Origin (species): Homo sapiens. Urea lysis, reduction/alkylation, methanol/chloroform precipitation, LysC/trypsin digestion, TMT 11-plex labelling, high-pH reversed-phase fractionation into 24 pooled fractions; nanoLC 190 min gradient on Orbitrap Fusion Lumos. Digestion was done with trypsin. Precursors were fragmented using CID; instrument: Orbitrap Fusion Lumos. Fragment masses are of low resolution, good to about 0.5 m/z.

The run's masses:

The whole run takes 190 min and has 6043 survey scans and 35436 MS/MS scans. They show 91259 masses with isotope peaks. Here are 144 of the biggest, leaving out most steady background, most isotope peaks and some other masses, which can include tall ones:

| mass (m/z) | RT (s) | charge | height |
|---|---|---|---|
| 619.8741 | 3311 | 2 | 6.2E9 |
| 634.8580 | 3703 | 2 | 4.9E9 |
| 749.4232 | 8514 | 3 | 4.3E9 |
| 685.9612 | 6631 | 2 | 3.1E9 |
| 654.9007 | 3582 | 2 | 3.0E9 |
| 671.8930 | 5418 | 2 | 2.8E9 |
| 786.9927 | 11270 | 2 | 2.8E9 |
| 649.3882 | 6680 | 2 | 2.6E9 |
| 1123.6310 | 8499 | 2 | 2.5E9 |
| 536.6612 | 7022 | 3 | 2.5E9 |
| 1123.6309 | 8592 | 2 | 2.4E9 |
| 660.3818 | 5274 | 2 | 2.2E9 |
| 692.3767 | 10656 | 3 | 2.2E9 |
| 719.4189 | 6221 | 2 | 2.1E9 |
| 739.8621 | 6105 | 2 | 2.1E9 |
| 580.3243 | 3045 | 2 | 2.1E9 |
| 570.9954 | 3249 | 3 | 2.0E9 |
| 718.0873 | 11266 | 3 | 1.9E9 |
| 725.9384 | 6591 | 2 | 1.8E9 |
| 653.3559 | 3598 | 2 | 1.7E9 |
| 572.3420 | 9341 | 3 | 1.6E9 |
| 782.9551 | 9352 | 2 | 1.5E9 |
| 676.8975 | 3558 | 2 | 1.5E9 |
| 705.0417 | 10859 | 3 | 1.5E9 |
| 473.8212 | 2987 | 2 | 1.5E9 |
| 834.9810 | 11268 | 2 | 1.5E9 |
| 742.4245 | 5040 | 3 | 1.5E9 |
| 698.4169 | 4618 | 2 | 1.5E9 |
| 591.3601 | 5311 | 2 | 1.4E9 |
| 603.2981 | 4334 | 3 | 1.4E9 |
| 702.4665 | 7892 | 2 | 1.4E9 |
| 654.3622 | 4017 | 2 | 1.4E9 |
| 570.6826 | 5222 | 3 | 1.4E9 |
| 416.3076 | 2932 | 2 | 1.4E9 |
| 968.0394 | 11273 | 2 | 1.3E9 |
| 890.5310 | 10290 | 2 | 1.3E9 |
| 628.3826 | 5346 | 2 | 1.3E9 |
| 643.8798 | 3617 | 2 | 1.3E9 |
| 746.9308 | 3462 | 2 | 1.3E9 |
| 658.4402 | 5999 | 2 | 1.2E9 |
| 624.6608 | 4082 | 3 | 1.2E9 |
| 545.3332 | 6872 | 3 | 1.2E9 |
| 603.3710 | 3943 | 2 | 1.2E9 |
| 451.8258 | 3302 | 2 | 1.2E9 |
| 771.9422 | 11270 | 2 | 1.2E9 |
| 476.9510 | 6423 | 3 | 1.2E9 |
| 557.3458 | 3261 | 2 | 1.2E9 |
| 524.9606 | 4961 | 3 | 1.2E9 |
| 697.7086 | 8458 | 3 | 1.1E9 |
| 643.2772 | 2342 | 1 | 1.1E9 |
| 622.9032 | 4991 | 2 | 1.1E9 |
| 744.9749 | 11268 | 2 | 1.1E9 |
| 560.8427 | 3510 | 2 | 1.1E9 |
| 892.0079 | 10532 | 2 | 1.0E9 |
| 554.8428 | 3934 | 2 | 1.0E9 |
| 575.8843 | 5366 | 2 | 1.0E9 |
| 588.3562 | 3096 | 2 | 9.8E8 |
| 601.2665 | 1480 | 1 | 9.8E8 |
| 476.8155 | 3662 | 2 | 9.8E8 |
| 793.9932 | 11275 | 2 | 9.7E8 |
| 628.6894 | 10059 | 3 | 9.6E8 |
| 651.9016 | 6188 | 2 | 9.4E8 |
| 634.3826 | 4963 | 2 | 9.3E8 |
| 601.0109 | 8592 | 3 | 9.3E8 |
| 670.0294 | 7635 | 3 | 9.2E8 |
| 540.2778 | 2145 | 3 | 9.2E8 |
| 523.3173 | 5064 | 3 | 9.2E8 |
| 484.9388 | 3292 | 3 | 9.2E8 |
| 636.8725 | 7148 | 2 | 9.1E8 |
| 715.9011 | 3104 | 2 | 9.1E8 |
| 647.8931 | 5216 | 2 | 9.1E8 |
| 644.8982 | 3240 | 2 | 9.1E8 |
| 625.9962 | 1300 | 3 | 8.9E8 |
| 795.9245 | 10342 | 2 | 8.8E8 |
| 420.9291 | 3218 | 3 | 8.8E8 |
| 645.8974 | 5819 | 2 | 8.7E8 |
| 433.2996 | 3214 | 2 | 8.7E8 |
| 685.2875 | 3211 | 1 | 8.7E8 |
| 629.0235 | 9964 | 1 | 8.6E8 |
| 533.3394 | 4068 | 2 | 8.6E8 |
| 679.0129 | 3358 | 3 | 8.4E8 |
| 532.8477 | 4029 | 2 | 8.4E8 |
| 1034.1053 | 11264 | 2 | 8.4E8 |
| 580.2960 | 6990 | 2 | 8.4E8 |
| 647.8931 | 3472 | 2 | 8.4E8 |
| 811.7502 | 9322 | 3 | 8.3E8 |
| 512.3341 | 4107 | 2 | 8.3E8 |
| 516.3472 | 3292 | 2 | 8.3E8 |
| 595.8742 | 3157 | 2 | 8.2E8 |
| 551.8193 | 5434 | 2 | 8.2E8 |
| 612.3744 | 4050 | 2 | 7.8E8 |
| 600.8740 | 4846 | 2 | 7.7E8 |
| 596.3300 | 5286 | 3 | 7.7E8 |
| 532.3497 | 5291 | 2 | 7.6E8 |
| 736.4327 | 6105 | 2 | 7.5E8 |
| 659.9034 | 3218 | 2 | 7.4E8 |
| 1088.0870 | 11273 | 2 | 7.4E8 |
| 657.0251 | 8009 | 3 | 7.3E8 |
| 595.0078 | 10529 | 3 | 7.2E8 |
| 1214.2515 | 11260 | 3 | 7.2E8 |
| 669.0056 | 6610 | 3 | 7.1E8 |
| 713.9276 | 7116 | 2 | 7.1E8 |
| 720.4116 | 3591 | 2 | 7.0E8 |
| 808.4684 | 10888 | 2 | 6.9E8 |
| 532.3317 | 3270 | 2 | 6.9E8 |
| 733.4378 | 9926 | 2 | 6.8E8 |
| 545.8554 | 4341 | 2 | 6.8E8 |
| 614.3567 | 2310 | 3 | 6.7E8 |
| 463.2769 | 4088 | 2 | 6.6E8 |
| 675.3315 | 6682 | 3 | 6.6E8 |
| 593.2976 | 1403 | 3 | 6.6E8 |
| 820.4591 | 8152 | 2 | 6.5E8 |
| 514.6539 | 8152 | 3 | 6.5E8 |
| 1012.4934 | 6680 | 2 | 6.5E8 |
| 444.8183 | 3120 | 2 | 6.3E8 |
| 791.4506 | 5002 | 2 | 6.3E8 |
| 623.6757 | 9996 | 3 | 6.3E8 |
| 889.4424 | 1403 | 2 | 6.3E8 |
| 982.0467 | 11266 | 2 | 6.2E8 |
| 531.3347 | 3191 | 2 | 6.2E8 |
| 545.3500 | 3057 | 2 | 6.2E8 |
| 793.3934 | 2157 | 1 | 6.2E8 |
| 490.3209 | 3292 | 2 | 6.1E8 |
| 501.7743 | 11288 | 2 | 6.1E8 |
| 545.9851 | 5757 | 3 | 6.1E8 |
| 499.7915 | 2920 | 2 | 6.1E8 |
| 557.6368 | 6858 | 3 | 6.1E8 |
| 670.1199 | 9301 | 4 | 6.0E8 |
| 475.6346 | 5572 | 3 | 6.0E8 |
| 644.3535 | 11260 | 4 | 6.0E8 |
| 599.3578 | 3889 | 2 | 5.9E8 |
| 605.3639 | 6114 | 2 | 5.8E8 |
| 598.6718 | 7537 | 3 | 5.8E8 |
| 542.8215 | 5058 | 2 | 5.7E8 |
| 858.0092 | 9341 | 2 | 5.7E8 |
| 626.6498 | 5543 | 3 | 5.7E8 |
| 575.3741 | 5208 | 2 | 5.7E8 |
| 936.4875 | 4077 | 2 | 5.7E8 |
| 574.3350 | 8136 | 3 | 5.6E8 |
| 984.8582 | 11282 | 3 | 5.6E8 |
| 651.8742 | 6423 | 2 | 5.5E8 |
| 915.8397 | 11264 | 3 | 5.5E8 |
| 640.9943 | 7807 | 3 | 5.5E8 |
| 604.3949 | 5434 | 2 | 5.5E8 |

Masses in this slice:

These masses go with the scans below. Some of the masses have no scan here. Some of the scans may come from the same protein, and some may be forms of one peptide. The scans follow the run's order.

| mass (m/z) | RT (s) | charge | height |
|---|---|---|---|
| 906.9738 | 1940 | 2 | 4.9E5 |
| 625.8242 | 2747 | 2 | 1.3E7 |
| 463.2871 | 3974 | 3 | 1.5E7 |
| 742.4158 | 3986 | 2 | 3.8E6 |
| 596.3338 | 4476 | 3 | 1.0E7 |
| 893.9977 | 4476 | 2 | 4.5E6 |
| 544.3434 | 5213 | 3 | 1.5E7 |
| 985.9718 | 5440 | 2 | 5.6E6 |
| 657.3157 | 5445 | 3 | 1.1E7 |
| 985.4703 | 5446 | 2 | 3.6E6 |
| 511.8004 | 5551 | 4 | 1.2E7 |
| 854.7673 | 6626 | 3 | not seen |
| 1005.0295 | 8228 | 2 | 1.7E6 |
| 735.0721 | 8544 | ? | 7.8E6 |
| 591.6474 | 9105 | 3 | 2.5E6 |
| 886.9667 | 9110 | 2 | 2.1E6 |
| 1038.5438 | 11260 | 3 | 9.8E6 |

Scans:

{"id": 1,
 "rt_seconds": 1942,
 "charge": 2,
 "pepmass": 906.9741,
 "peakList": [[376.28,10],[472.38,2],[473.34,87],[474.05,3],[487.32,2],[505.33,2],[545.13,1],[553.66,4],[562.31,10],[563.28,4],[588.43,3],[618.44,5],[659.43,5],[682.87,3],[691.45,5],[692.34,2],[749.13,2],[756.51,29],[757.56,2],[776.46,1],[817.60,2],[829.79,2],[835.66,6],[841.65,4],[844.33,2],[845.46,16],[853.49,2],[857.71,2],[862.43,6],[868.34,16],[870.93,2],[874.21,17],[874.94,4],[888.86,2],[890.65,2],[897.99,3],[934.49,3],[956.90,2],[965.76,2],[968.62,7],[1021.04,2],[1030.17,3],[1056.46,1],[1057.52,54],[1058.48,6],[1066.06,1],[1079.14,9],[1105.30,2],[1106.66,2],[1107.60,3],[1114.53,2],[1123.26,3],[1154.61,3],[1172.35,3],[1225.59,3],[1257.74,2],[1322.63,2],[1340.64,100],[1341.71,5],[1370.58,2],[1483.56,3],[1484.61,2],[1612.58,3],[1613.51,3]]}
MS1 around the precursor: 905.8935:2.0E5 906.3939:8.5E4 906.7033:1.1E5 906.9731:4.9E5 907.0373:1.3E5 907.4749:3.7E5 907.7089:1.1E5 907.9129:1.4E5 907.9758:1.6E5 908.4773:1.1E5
Annotated peaks: y1 = 376.28, y2 = 473.34, y3 = 588.43, y5 = 756.51, y7 = 968.62, b7 = 845.46, b9 = 1057.52, b11 = 1225.59, b12 = 1340.64, y6-H2O = 853.49, b12-H2O = 1322.63, precursor-H2O 2+ = 897.99, y5 isotope = 757.56, b9 isotope = 1058.48, b12 isotope = 1341.71
Peptide: (tmt)-GGVSEGEPDPADPK(tmt)
Match confidence: secure
Also possible: n/a

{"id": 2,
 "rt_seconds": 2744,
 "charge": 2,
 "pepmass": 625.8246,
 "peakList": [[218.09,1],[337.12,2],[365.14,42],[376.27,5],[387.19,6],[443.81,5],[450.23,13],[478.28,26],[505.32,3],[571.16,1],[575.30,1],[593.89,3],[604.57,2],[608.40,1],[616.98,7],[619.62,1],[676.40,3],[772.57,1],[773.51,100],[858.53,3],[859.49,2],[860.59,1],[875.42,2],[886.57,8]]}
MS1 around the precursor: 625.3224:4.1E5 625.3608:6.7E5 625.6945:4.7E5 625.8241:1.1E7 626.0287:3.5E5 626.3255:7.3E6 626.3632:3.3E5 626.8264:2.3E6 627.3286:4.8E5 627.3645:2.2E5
Annotated peaks: y1 = 376.27, y2 = 505.32, y4 = 676.40, y5 = 773.51, y5 2+ = 387.19, y6 = 886.57, y6 2+ = 443.81, b2 = 218.09, b3 = 365.14, b4 = 478.28, b5 = 575.30, b8 = 875.42, b8-NH3 = 858.53, a3 = 337.12, a4 = 450.23, precursor-H2O 2+ = 616.98, b8-NH3 isotope = 859.49
Peptide: C(cam)GFLPGNEK(tmt)
Match confidence: secure
Also possible: n/a

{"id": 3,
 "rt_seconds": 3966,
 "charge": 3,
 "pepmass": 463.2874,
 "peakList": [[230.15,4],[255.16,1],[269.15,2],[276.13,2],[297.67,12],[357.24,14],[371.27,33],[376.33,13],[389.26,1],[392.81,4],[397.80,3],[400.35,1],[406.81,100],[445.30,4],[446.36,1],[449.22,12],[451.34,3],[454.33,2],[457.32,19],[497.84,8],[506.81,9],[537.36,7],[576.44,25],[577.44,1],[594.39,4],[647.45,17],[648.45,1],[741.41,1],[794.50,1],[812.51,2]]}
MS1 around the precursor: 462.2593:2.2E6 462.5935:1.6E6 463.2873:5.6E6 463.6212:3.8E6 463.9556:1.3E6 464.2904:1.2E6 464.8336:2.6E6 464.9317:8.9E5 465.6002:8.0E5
Annotated peaks: y1 = 376.33, y3 = 576.44, y4 = 647.45, b2 = 400.35, b3 = 537.36, b3 2+ = 269.15, b4 = 594.39, b4 2+ = 297.67, b5 2+ = 371.27, b6 = 812.51, b6 2+ = 406.81, b8 2+ = 506.81, y2-H2O = 445.30, b7-H2O 2+ = 454.33, b8-H2O 2+ = 497.84, precursor-H2O 3+ = 457.32, y2-H2O isotope = 446.36, y3 isotope = 577.44, y4 isotope = 648.45
Peptide: (tmt)-IGHGFALSK(tmt)
Match confidence: secure
Also possible: n/a

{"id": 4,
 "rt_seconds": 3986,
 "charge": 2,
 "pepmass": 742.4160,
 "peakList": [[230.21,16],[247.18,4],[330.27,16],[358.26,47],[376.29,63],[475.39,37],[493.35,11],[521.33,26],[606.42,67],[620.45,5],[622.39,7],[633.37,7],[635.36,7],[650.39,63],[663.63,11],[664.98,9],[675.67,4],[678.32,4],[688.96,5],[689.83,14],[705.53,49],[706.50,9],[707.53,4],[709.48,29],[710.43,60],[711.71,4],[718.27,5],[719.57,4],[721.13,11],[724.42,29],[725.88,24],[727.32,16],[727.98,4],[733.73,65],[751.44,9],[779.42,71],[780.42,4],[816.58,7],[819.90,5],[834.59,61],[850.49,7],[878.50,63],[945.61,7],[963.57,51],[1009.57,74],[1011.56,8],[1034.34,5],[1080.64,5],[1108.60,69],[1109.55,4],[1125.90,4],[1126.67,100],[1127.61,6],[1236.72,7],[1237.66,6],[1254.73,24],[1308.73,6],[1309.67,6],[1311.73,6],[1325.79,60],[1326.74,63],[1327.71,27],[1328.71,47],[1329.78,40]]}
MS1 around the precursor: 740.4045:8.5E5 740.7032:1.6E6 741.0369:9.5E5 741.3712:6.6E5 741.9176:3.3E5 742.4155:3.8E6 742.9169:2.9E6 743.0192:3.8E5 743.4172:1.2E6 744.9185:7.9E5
Annotated peaks: y1 = 376.29, y2 = 475.39, y3 = 606.42, y4 = 705.53, y5 = 834.59, y6 = 963.57, y7 = 1126.67, b1 = 358.26, b2 = 521.33, b3 = 650.39, b4 = 779.42, b5 = 878.50, b6 = 1009.57, b7 = 1108.60, y5-H2O = 816.58, y6-H2O = 945.61, b3-NH3 = 633.37, a1 = 330.27, a2 = 493.35, a3 = 622.39, a4 = 751.44, a5 = 850.49, a7 = 1080.64, precursor-H2O 2+ = 733.73, y4 isotope = 706.50, b4 isotope = 780.42, y7 isotope = 1127.61
Peptide: (tmt)-QYEEVMVK(tmt)
Match confidence: secure
Also possible: n/a

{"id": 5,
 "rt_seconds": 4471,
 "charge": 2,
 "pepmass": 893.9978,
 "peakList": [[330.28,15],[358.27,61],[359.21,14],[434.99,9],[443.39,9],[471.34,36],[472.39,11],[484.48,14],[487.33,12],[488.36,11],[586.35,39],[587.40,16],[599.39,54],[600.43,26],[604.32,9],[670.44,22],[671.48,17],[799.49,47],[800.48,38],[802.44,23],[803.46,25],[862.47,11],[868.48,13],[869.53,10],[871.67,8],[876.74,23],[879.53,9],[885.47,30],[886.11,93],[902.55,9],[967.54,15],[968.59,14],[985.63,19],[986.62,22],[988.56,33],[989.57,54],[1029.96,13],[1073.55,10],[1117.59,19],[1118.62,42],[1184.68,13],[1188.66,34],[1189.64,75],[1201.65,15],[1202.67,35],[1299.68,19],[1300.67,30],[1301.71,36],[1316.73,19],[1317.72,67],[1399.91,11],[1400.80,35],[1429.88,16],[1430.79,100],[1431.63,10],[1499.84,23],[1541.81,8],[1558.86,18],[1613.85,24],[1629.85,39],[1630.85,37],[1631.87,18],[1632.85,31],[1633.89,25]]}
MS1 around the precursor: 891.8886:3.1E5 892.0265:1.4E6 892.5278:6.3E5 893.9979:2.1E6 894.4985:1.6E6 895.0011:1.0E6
Annotated peaks: y4 = 487.33, y5 = 586.35, y7 = 802.44, y9 = 988.56, y10 = 1117.59, y11 = 1188.66, y12 = 1316.73, y13 = 1429.88, b1 = 358.27, b2 = 471.34, b3 = 599.39, b4 = 670.44, b5 = 799.49, b7 = 985.63, b9 = 1201.65, b10 = 1300.67, b11 = 1399.91, y12-NH3 = 1299.68, b6-H2O = 868.48, b7-H2O = 967.54, b9-NH3 = 1184.68, a1 = 330.28, a2 = 443.39, b1 isotope = 359.21, b2 isotope = 472.39, y5 isotope = 587.40, b3 isotope = 600.43
Peptide: (tmt)-QLQAESVSEVVVNR
Match confidence: secure
Also possible: n/a

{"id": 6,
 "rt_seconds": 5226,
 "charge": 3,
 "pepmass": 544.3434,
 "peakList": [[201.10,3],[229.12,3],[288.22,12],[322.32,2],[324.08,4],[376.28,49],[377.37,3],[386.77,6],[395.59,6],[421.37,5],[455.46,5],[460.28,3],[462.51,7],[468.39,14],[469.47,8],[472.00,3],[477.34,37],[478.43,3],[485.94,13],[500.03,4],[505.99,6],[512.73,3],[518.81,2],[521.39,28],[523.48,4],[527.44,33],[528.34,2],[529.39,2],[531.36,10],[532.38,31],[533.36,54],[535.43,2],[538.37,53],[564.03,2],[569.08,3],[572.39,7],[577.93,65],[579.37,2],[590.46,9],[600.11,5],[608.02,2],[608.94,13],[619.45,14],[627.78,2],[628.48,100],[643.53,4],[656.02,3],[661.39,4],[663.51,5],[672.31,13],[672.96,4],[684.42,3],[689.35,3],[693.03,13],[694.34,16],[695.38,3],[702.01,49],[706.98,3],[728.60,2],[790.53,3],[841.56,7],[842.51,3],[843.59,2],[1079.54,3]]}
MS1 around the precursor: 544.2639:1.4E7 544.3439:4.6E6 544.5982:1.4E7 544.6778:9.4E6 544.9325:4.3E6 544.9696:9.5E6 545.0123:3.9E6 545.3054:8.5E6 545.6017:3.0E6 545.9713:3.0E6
Annotated peaks: y1 = 376.28, y3 = 590.46, y5 = 790.53, b5 = 728.60, b6 = 841.56, b6 2+ = 421.37, b7 2+ = 472.00, b8 2+ = 521.39, b10 2+ = 628.48, b10-H2O 2+ = 619.45, precursor-H2O 3+ = 538.37, y1 isotope = 377.37, b6 isotope = 842.51
Peptide: (tmt)-VTSPNITVTLK(tmt)
Match confidence: uncertain
Also possible: (tmt)-VTSPNITVLTK(tmt) (outside chance)
Two adjacent residues could be the other way round.

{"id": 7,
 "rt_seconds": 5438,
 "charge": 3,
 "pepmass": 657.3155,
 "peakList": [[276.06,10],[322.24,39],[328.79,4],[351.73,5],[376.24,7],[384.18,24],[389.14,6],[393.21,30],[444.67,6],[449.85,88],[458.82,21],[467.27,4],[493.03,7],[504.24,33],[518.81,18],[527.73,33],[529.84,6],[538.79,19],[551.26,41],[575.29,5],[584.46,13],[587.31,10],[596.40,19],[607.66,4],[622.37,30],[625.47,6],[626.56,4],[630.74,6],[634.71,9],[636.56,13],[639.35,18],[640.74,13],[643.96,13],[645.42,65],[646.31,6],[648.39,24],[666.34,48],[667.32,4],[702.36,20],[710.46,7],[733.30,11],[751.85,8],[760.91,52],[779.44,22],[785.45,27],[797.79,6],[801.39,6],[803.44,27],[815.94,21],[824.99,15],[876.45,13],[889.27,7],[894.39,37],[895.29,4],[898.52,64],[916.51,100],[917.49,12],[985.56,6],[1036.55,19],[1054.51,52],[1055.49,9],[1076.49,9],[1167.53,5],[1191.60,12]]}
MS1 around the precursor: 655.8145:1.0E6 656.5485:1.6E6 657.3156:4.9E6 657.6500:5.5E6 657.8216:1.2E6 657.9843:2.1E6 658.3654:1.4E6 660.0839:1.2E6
Annotated peaks: y2 = 322.24, y4 = 551.26, y5 = 666.34, y6 = 779.44, y7 = 894.39, y8 = 1054.51, y8 2+ = 527.73, y9 = 1167.53, y9 2+ = 584.46, y10 2+ = 634.71, b2 = 504.24, b4 = 702.36, b4 2+ = 351.73, b5 = 803.44, b6 = 916.51, b6 2+ = 458.82, b7 = 1076.49, b7 2+ = 538.79, b8 = 1191.60, b8 2+ = 596.40, b10 2+ = 710.46, b11 2+ = 760.91, b12 2+ = 824.99, y5-H2O = 648.39, y7-H2O = 876.45, y8-H2O 2+ = 518.81, y9-H2O 2+ = 575.29, b5-H2O = 785.45, b7-H2O 2+ = 529.84, b8-H2O 2+ = 587.31, b9-H2O 2+ = 643.96, b11-H2O 2+ = 751.85, b12-H2O 2+ = 815.94, b13 2+ or b6-H2O = 898.52, y5 isotope = 667.32, y7 isotope = 895.29, b6 isotope = 917.49, y8 isotope = 1055.49
Peptide: (tmt)-NC(cam)PTTIC(cam)DLDTQFR
Match confidence: secure
Also possible: n/a

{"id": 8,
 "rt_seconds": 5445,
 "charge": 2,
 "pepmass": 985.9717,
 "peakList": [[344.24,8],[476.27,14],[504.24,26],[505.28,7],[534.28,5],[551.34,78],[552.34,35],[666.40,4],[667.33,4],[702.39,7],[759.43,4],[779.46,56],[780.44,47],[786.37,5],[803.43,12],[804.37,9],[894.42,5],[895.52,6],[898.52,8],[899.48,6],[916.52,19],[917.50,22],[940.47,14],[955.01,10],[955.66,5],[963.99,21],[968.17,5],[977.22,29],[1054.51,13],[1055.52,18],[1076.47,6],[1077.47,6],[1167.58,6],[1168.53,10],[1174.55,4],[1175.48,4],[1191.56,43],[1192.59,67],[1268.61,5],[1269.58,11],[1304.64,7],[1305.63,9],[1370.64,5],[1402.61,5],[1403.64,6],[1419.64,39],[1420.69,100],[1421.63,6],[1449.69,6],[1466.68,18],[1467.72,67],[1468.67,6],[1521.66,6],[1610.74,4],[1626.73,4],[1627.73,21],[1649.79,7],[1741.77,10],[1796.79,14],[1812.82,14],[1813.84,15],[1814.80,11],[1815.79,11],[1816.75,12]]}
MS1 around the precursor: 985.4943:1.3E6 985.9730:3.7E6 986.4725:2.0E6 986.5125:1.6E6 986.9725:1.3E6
Annotated peaks: y4 = 551.34, y5 = 666.40, y6 = 779.46, y7 = 894.42, y8 = 1054.51, y9 = 1167.58, y10 = 1268.61, y12 = 1466.68, y13 = 1626.73, b1 = 344.24, b2 = 504.24, b4 = 702.39, b5 = 803.43, b6 = 916.52, b7 = 1076.47, b8 = 1191.56, b9 = 1304.64, b10 = 1419.64, y4-NH3 = 534.28, y12-NH3 = 1449.69, b5-NH3 = 786.37, b6-H2O = 898.52, b8-NH3 = 1174.55, b10-NH3 = 1402.61, a2 = 476.27, b2 isotope = 505.28, y4 isotope = 552.34
Peptide: (tmt)-NC(cam)PTTIC(cam)DLDTQFR via the M+1 peak
Match confidence: probable
Also possible: n/a

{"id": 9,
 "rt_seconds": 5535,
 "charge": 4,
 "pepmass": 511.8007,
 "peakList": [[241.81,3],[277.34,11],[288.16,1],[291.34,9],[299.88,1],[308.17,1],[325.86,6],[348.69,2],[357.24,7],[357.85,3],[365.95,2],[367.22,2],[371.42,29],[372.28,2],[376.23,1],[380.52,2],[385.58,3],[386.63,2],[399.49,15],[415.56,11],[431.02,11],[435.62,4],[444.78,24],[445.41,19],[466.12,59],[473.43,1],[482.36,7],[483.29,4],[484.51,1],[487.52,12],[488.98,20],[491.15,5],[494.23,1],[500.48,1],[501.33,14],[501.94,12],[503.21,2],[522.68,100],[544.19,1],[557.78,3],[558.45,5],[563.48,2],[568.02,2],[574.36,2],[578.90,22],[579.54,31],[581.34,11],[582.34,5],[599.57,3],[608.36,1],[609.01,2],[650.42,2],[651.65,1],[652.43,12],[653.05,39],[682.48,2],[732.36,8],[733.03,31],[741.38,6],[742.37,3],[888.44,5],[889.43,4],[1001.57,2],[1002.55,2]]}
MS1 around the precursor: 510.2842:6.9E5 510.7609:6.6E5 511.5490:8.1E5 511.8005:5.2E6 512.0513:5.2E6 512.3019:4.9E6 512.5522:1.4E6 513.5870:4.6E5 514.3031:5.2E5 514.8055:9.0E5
Annotated peaks: y3 = 574.36, y5 2+ = 415.56, y6 2+ = 466.12, y7 2+ = 522.68, y8 2+ = 578.90, y9 2+ = 652.43, y10 2+ = 732.36, y10 3+ = 488.98, b1 = 367.22, b2 = 482.36, b2 2+ = 241.81, b3 = 581.34, b3 2+ = 291.34, b4 = 741.38, b4 2+ = 371.42, b5 = 888.44, b5 2+ = 444.78, b6 = 1001.57, b6 2+ = 501.33, b7 2+ = 557.78, b3 isotope = 582.34, b4 isotope = 742.37
Peptide: (tmt)-HDVC(cam)FLITVRPTK(tmt)
Match confidence: secure
Also possible: n/a

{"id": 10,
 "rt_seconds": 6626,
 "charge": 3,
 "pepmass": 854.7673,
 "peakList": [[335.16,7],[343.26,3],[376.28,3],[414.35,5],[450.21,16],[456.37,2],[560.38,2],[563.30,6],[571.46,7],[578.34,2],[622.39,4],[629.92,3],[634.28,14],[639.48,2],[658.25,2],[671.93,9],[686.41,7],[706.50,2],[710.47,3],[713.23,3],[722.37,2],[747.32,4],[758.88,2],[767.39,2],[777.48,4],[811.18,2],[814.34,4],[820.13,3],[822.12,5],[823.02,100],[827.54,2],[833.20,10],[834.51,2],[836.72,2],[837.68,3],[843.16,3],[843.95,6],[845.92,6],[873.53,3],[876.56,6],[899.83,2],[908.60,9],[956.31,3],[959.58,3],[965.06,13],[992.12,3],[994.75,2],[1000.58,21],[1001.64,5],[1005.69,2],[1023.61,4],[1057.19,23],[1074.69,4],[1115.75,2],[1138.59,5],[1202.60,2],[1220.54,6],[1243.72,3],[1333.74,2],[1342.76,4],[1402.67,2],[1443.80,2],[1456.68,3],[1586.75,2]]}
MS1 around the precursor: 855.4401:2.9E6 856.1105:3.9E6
Annotated peaks: y2 = 335.16, y3 = 450.21, y4 = 563.30, y5 = 634.28, y6 = 747.32, y7 = 876.56, y9 2+ = 560.38, y10 = 1220.54, b1 = 343.26, b2 = 414.35, b5 = 710.47, b6 = 873.53, b8 = 1115.75, b9 = 1243.72, b10 = 1342.76, b10 2+ = 671.93, b11 = 1443.80, b13 2+ = 843.95, b14 2+ = 908.60, b15 2+ = 965.06, b16 2+ = 1000.58, b17 2+ = 1057.19
Peptide: (tmt)-LAPQAYQNQVTNEEIAIDC(cam)R
Match confidence: secure
Also possible: n/a

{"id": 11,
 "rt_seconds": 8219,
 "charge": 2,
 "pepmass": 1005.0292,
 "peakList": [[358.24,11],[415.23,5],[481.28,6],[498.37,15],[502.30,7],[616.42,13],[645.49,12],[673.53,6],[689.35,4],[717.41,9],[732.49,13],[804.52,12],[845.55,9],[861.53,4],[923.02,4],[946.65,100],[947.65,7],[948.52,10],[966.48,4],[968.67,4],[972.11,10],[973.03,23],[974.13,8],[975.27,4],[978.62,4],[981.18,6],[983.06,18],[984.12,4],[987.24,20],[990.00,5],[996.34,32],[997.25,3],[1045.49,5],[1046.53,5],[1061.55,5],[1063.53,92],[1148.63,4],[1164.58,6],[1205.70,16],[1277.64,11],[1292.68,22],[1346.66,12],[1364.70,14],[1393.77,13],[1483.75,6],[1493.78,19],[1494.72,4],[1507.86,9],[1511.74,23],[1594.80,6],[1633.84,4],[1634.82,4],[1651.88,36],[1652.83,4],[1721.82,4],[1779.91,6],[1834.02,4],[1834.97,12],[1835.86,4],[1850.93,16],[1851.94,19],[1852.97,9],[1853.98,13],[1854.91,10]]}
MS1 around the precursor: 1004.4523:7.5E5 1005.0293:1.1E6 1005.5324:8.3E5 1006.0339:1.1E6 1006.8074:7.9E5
Annotated peaks: y4 = 498.37, y5 = 645.49, y6 = 732.49, y7 = 845.55, y8 = 946.65, y9 = 1061.55, y10 = 1148.63, y11 = 1205.70, y12 = 1292.68, y13 = 1393.77, y14 = 1507.86, y15 = 1594.80, y16 = 1651.88, b1 = 358.24, b2 = 415.23, b3 = 502.30, b4 = 616.42, b5 = 717.41, b6 = 804.52, b7 = 861.53, b8 = 948.52, b9 = 1063.53, b10 = 1164.58, b11 = 1277.64, b12 = 1364.70, b13 = 1511.74, b15 = 1721.82, b16 = 1834.97, y4-NH3 = 481.28, y16-H2O = 1633.84, b9-H2O = 1045.49, b9-NH3 = 1046.53, b12-H2O = 1346.66, b13-H2O = 1493.78, a5 = 689.35, a13 = 1483.75, precursor-H2O 2+ = 996.34, y8 isotope = 947.65, y16 isotope = 1652.83, b16 isotope = 1835.86
Peptide: (tmt)-QGSNTSGSDTLSFPLLR
Match confidence: secure
Also possible: n/a

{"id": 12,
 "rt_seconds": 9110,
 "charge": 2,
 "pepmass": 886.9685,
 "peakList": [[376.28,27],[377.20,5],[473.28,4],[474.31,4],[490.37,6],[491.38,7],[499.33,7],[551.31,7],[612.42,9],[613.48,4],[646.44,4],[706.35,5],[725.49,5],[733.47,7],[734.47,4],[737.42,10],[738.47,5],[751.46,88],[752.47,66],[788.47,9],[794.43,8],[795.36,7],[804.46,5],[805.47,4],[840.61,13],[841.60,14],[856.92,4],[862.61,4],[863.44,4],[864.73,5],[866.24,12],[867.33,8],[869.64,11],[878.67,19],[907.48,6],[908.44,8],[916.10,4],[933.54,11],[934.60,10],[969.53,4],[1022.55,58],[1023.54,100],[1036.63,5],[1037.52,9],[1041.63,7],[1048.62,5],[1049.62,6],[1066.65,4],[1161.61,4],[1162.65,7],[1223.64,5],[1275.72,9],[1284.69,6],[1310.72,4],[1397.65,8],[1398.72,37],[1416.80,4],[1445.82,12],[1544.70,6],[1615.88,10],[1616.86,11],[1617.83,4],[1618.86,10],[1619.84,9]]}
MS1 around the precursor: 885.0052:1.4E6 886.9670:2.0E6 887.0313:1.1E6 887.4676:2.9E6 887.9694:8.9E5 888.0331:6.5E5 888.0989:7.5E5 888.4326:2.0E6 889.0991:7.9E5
Annotated peaks: y1 = 376.28, y2 = 491.38, y4 = 751.46, y6 2+ = 490.37, y7 = 1036.63, b3 = 551.31, b4 = 737.42, b5 = 794.43, b6 = 907.48, b7 = 1022.55, b10 = 1397.65, y2-H2O = 473.28, y2-NH3 = 474.31, y4-H2O = 733.47, y1 isotope = 377.20, b4 isotope = 738.47
Peptide: (tmt)-SFSWGIDPYDK(tmt)
Match confidence: secure
Also possible: n/a

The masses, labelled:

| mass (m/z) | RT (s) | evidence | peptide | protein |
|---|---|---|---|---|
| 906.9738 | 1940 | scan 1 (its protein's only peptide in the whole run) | (tmt)-GGVSEGEPDPADPK(tmt) | RCOR2 (rests on one peptide) |
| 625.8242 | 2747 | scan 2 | C(cam)GFLPGNEK(tmt) | PSME2 |
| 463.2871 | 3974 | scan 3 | (tmt)-IGHGFALSK(tmt) | ADA2 |
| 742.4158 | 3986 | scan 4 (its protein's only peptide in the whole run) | (tmt)-QYEEVMVK(tmt) | ABITRAM (rests on one peptide) |
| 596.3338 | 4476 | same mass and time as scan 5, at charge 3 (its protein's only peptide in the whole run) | (tmt)-QLQAESVSEVVVNR | POLRMT (rests on one peptide) |
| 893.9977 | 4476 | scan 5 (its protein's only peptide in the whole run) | (tmt)-QLQAESVSEVVVNR | POLRMT (rests on one peptide) |
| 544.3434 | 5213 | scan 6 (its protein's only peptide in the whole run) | (tmt)-VTSPNITVTLK(tmt) (only a guess) | FLT1, if the peptide is right (rests on one peptide) |
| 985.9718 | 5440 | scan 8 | (tmt)-NC(cam)PTTIC(cam)DLDTQFR via the M+1 peak | SORL1 |
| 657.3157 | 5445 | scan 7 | (tmt)-NC(cam)PTTIC(cam)DLDTQFR | SORL1 |
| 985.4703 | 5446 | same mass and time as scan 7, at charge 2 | (tmt)-NC(cam)PTTIC(cam)DLDTQFR | SORL1 |
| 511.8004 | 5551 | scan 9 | (tmt)-HDVC(cam)FLITVRPTK(tmt) | AQR |
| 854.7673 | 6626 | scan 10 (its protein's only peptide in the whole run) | (tmt)-LAPQAYQNQVTNEEIAIDC(cam)R | TET3 (rests on one peptide) |
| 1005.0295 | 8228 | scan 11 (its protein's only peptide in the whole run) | (tmt)-QGSNTSGSDTLSFPLLR | ANKIB1 (rests on one peptide) |
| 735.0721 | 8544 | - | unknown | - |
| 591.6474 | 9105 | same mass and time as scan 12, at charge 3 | (tmt)-SFSWGIDPYDK(tmt) | SORL1 |
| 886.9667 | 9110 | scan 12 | (tmt)-SFSWGIDPYDK(tmt) | SORL1 |
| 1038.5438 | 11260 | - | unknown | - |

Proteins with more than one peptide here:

- Scans 7, 8 and 12: 2 peptides of Sortilin-related receptor (SORL1, Q92673). These scans cover residues 250-260 and 1111-1124 of its 2214 residues.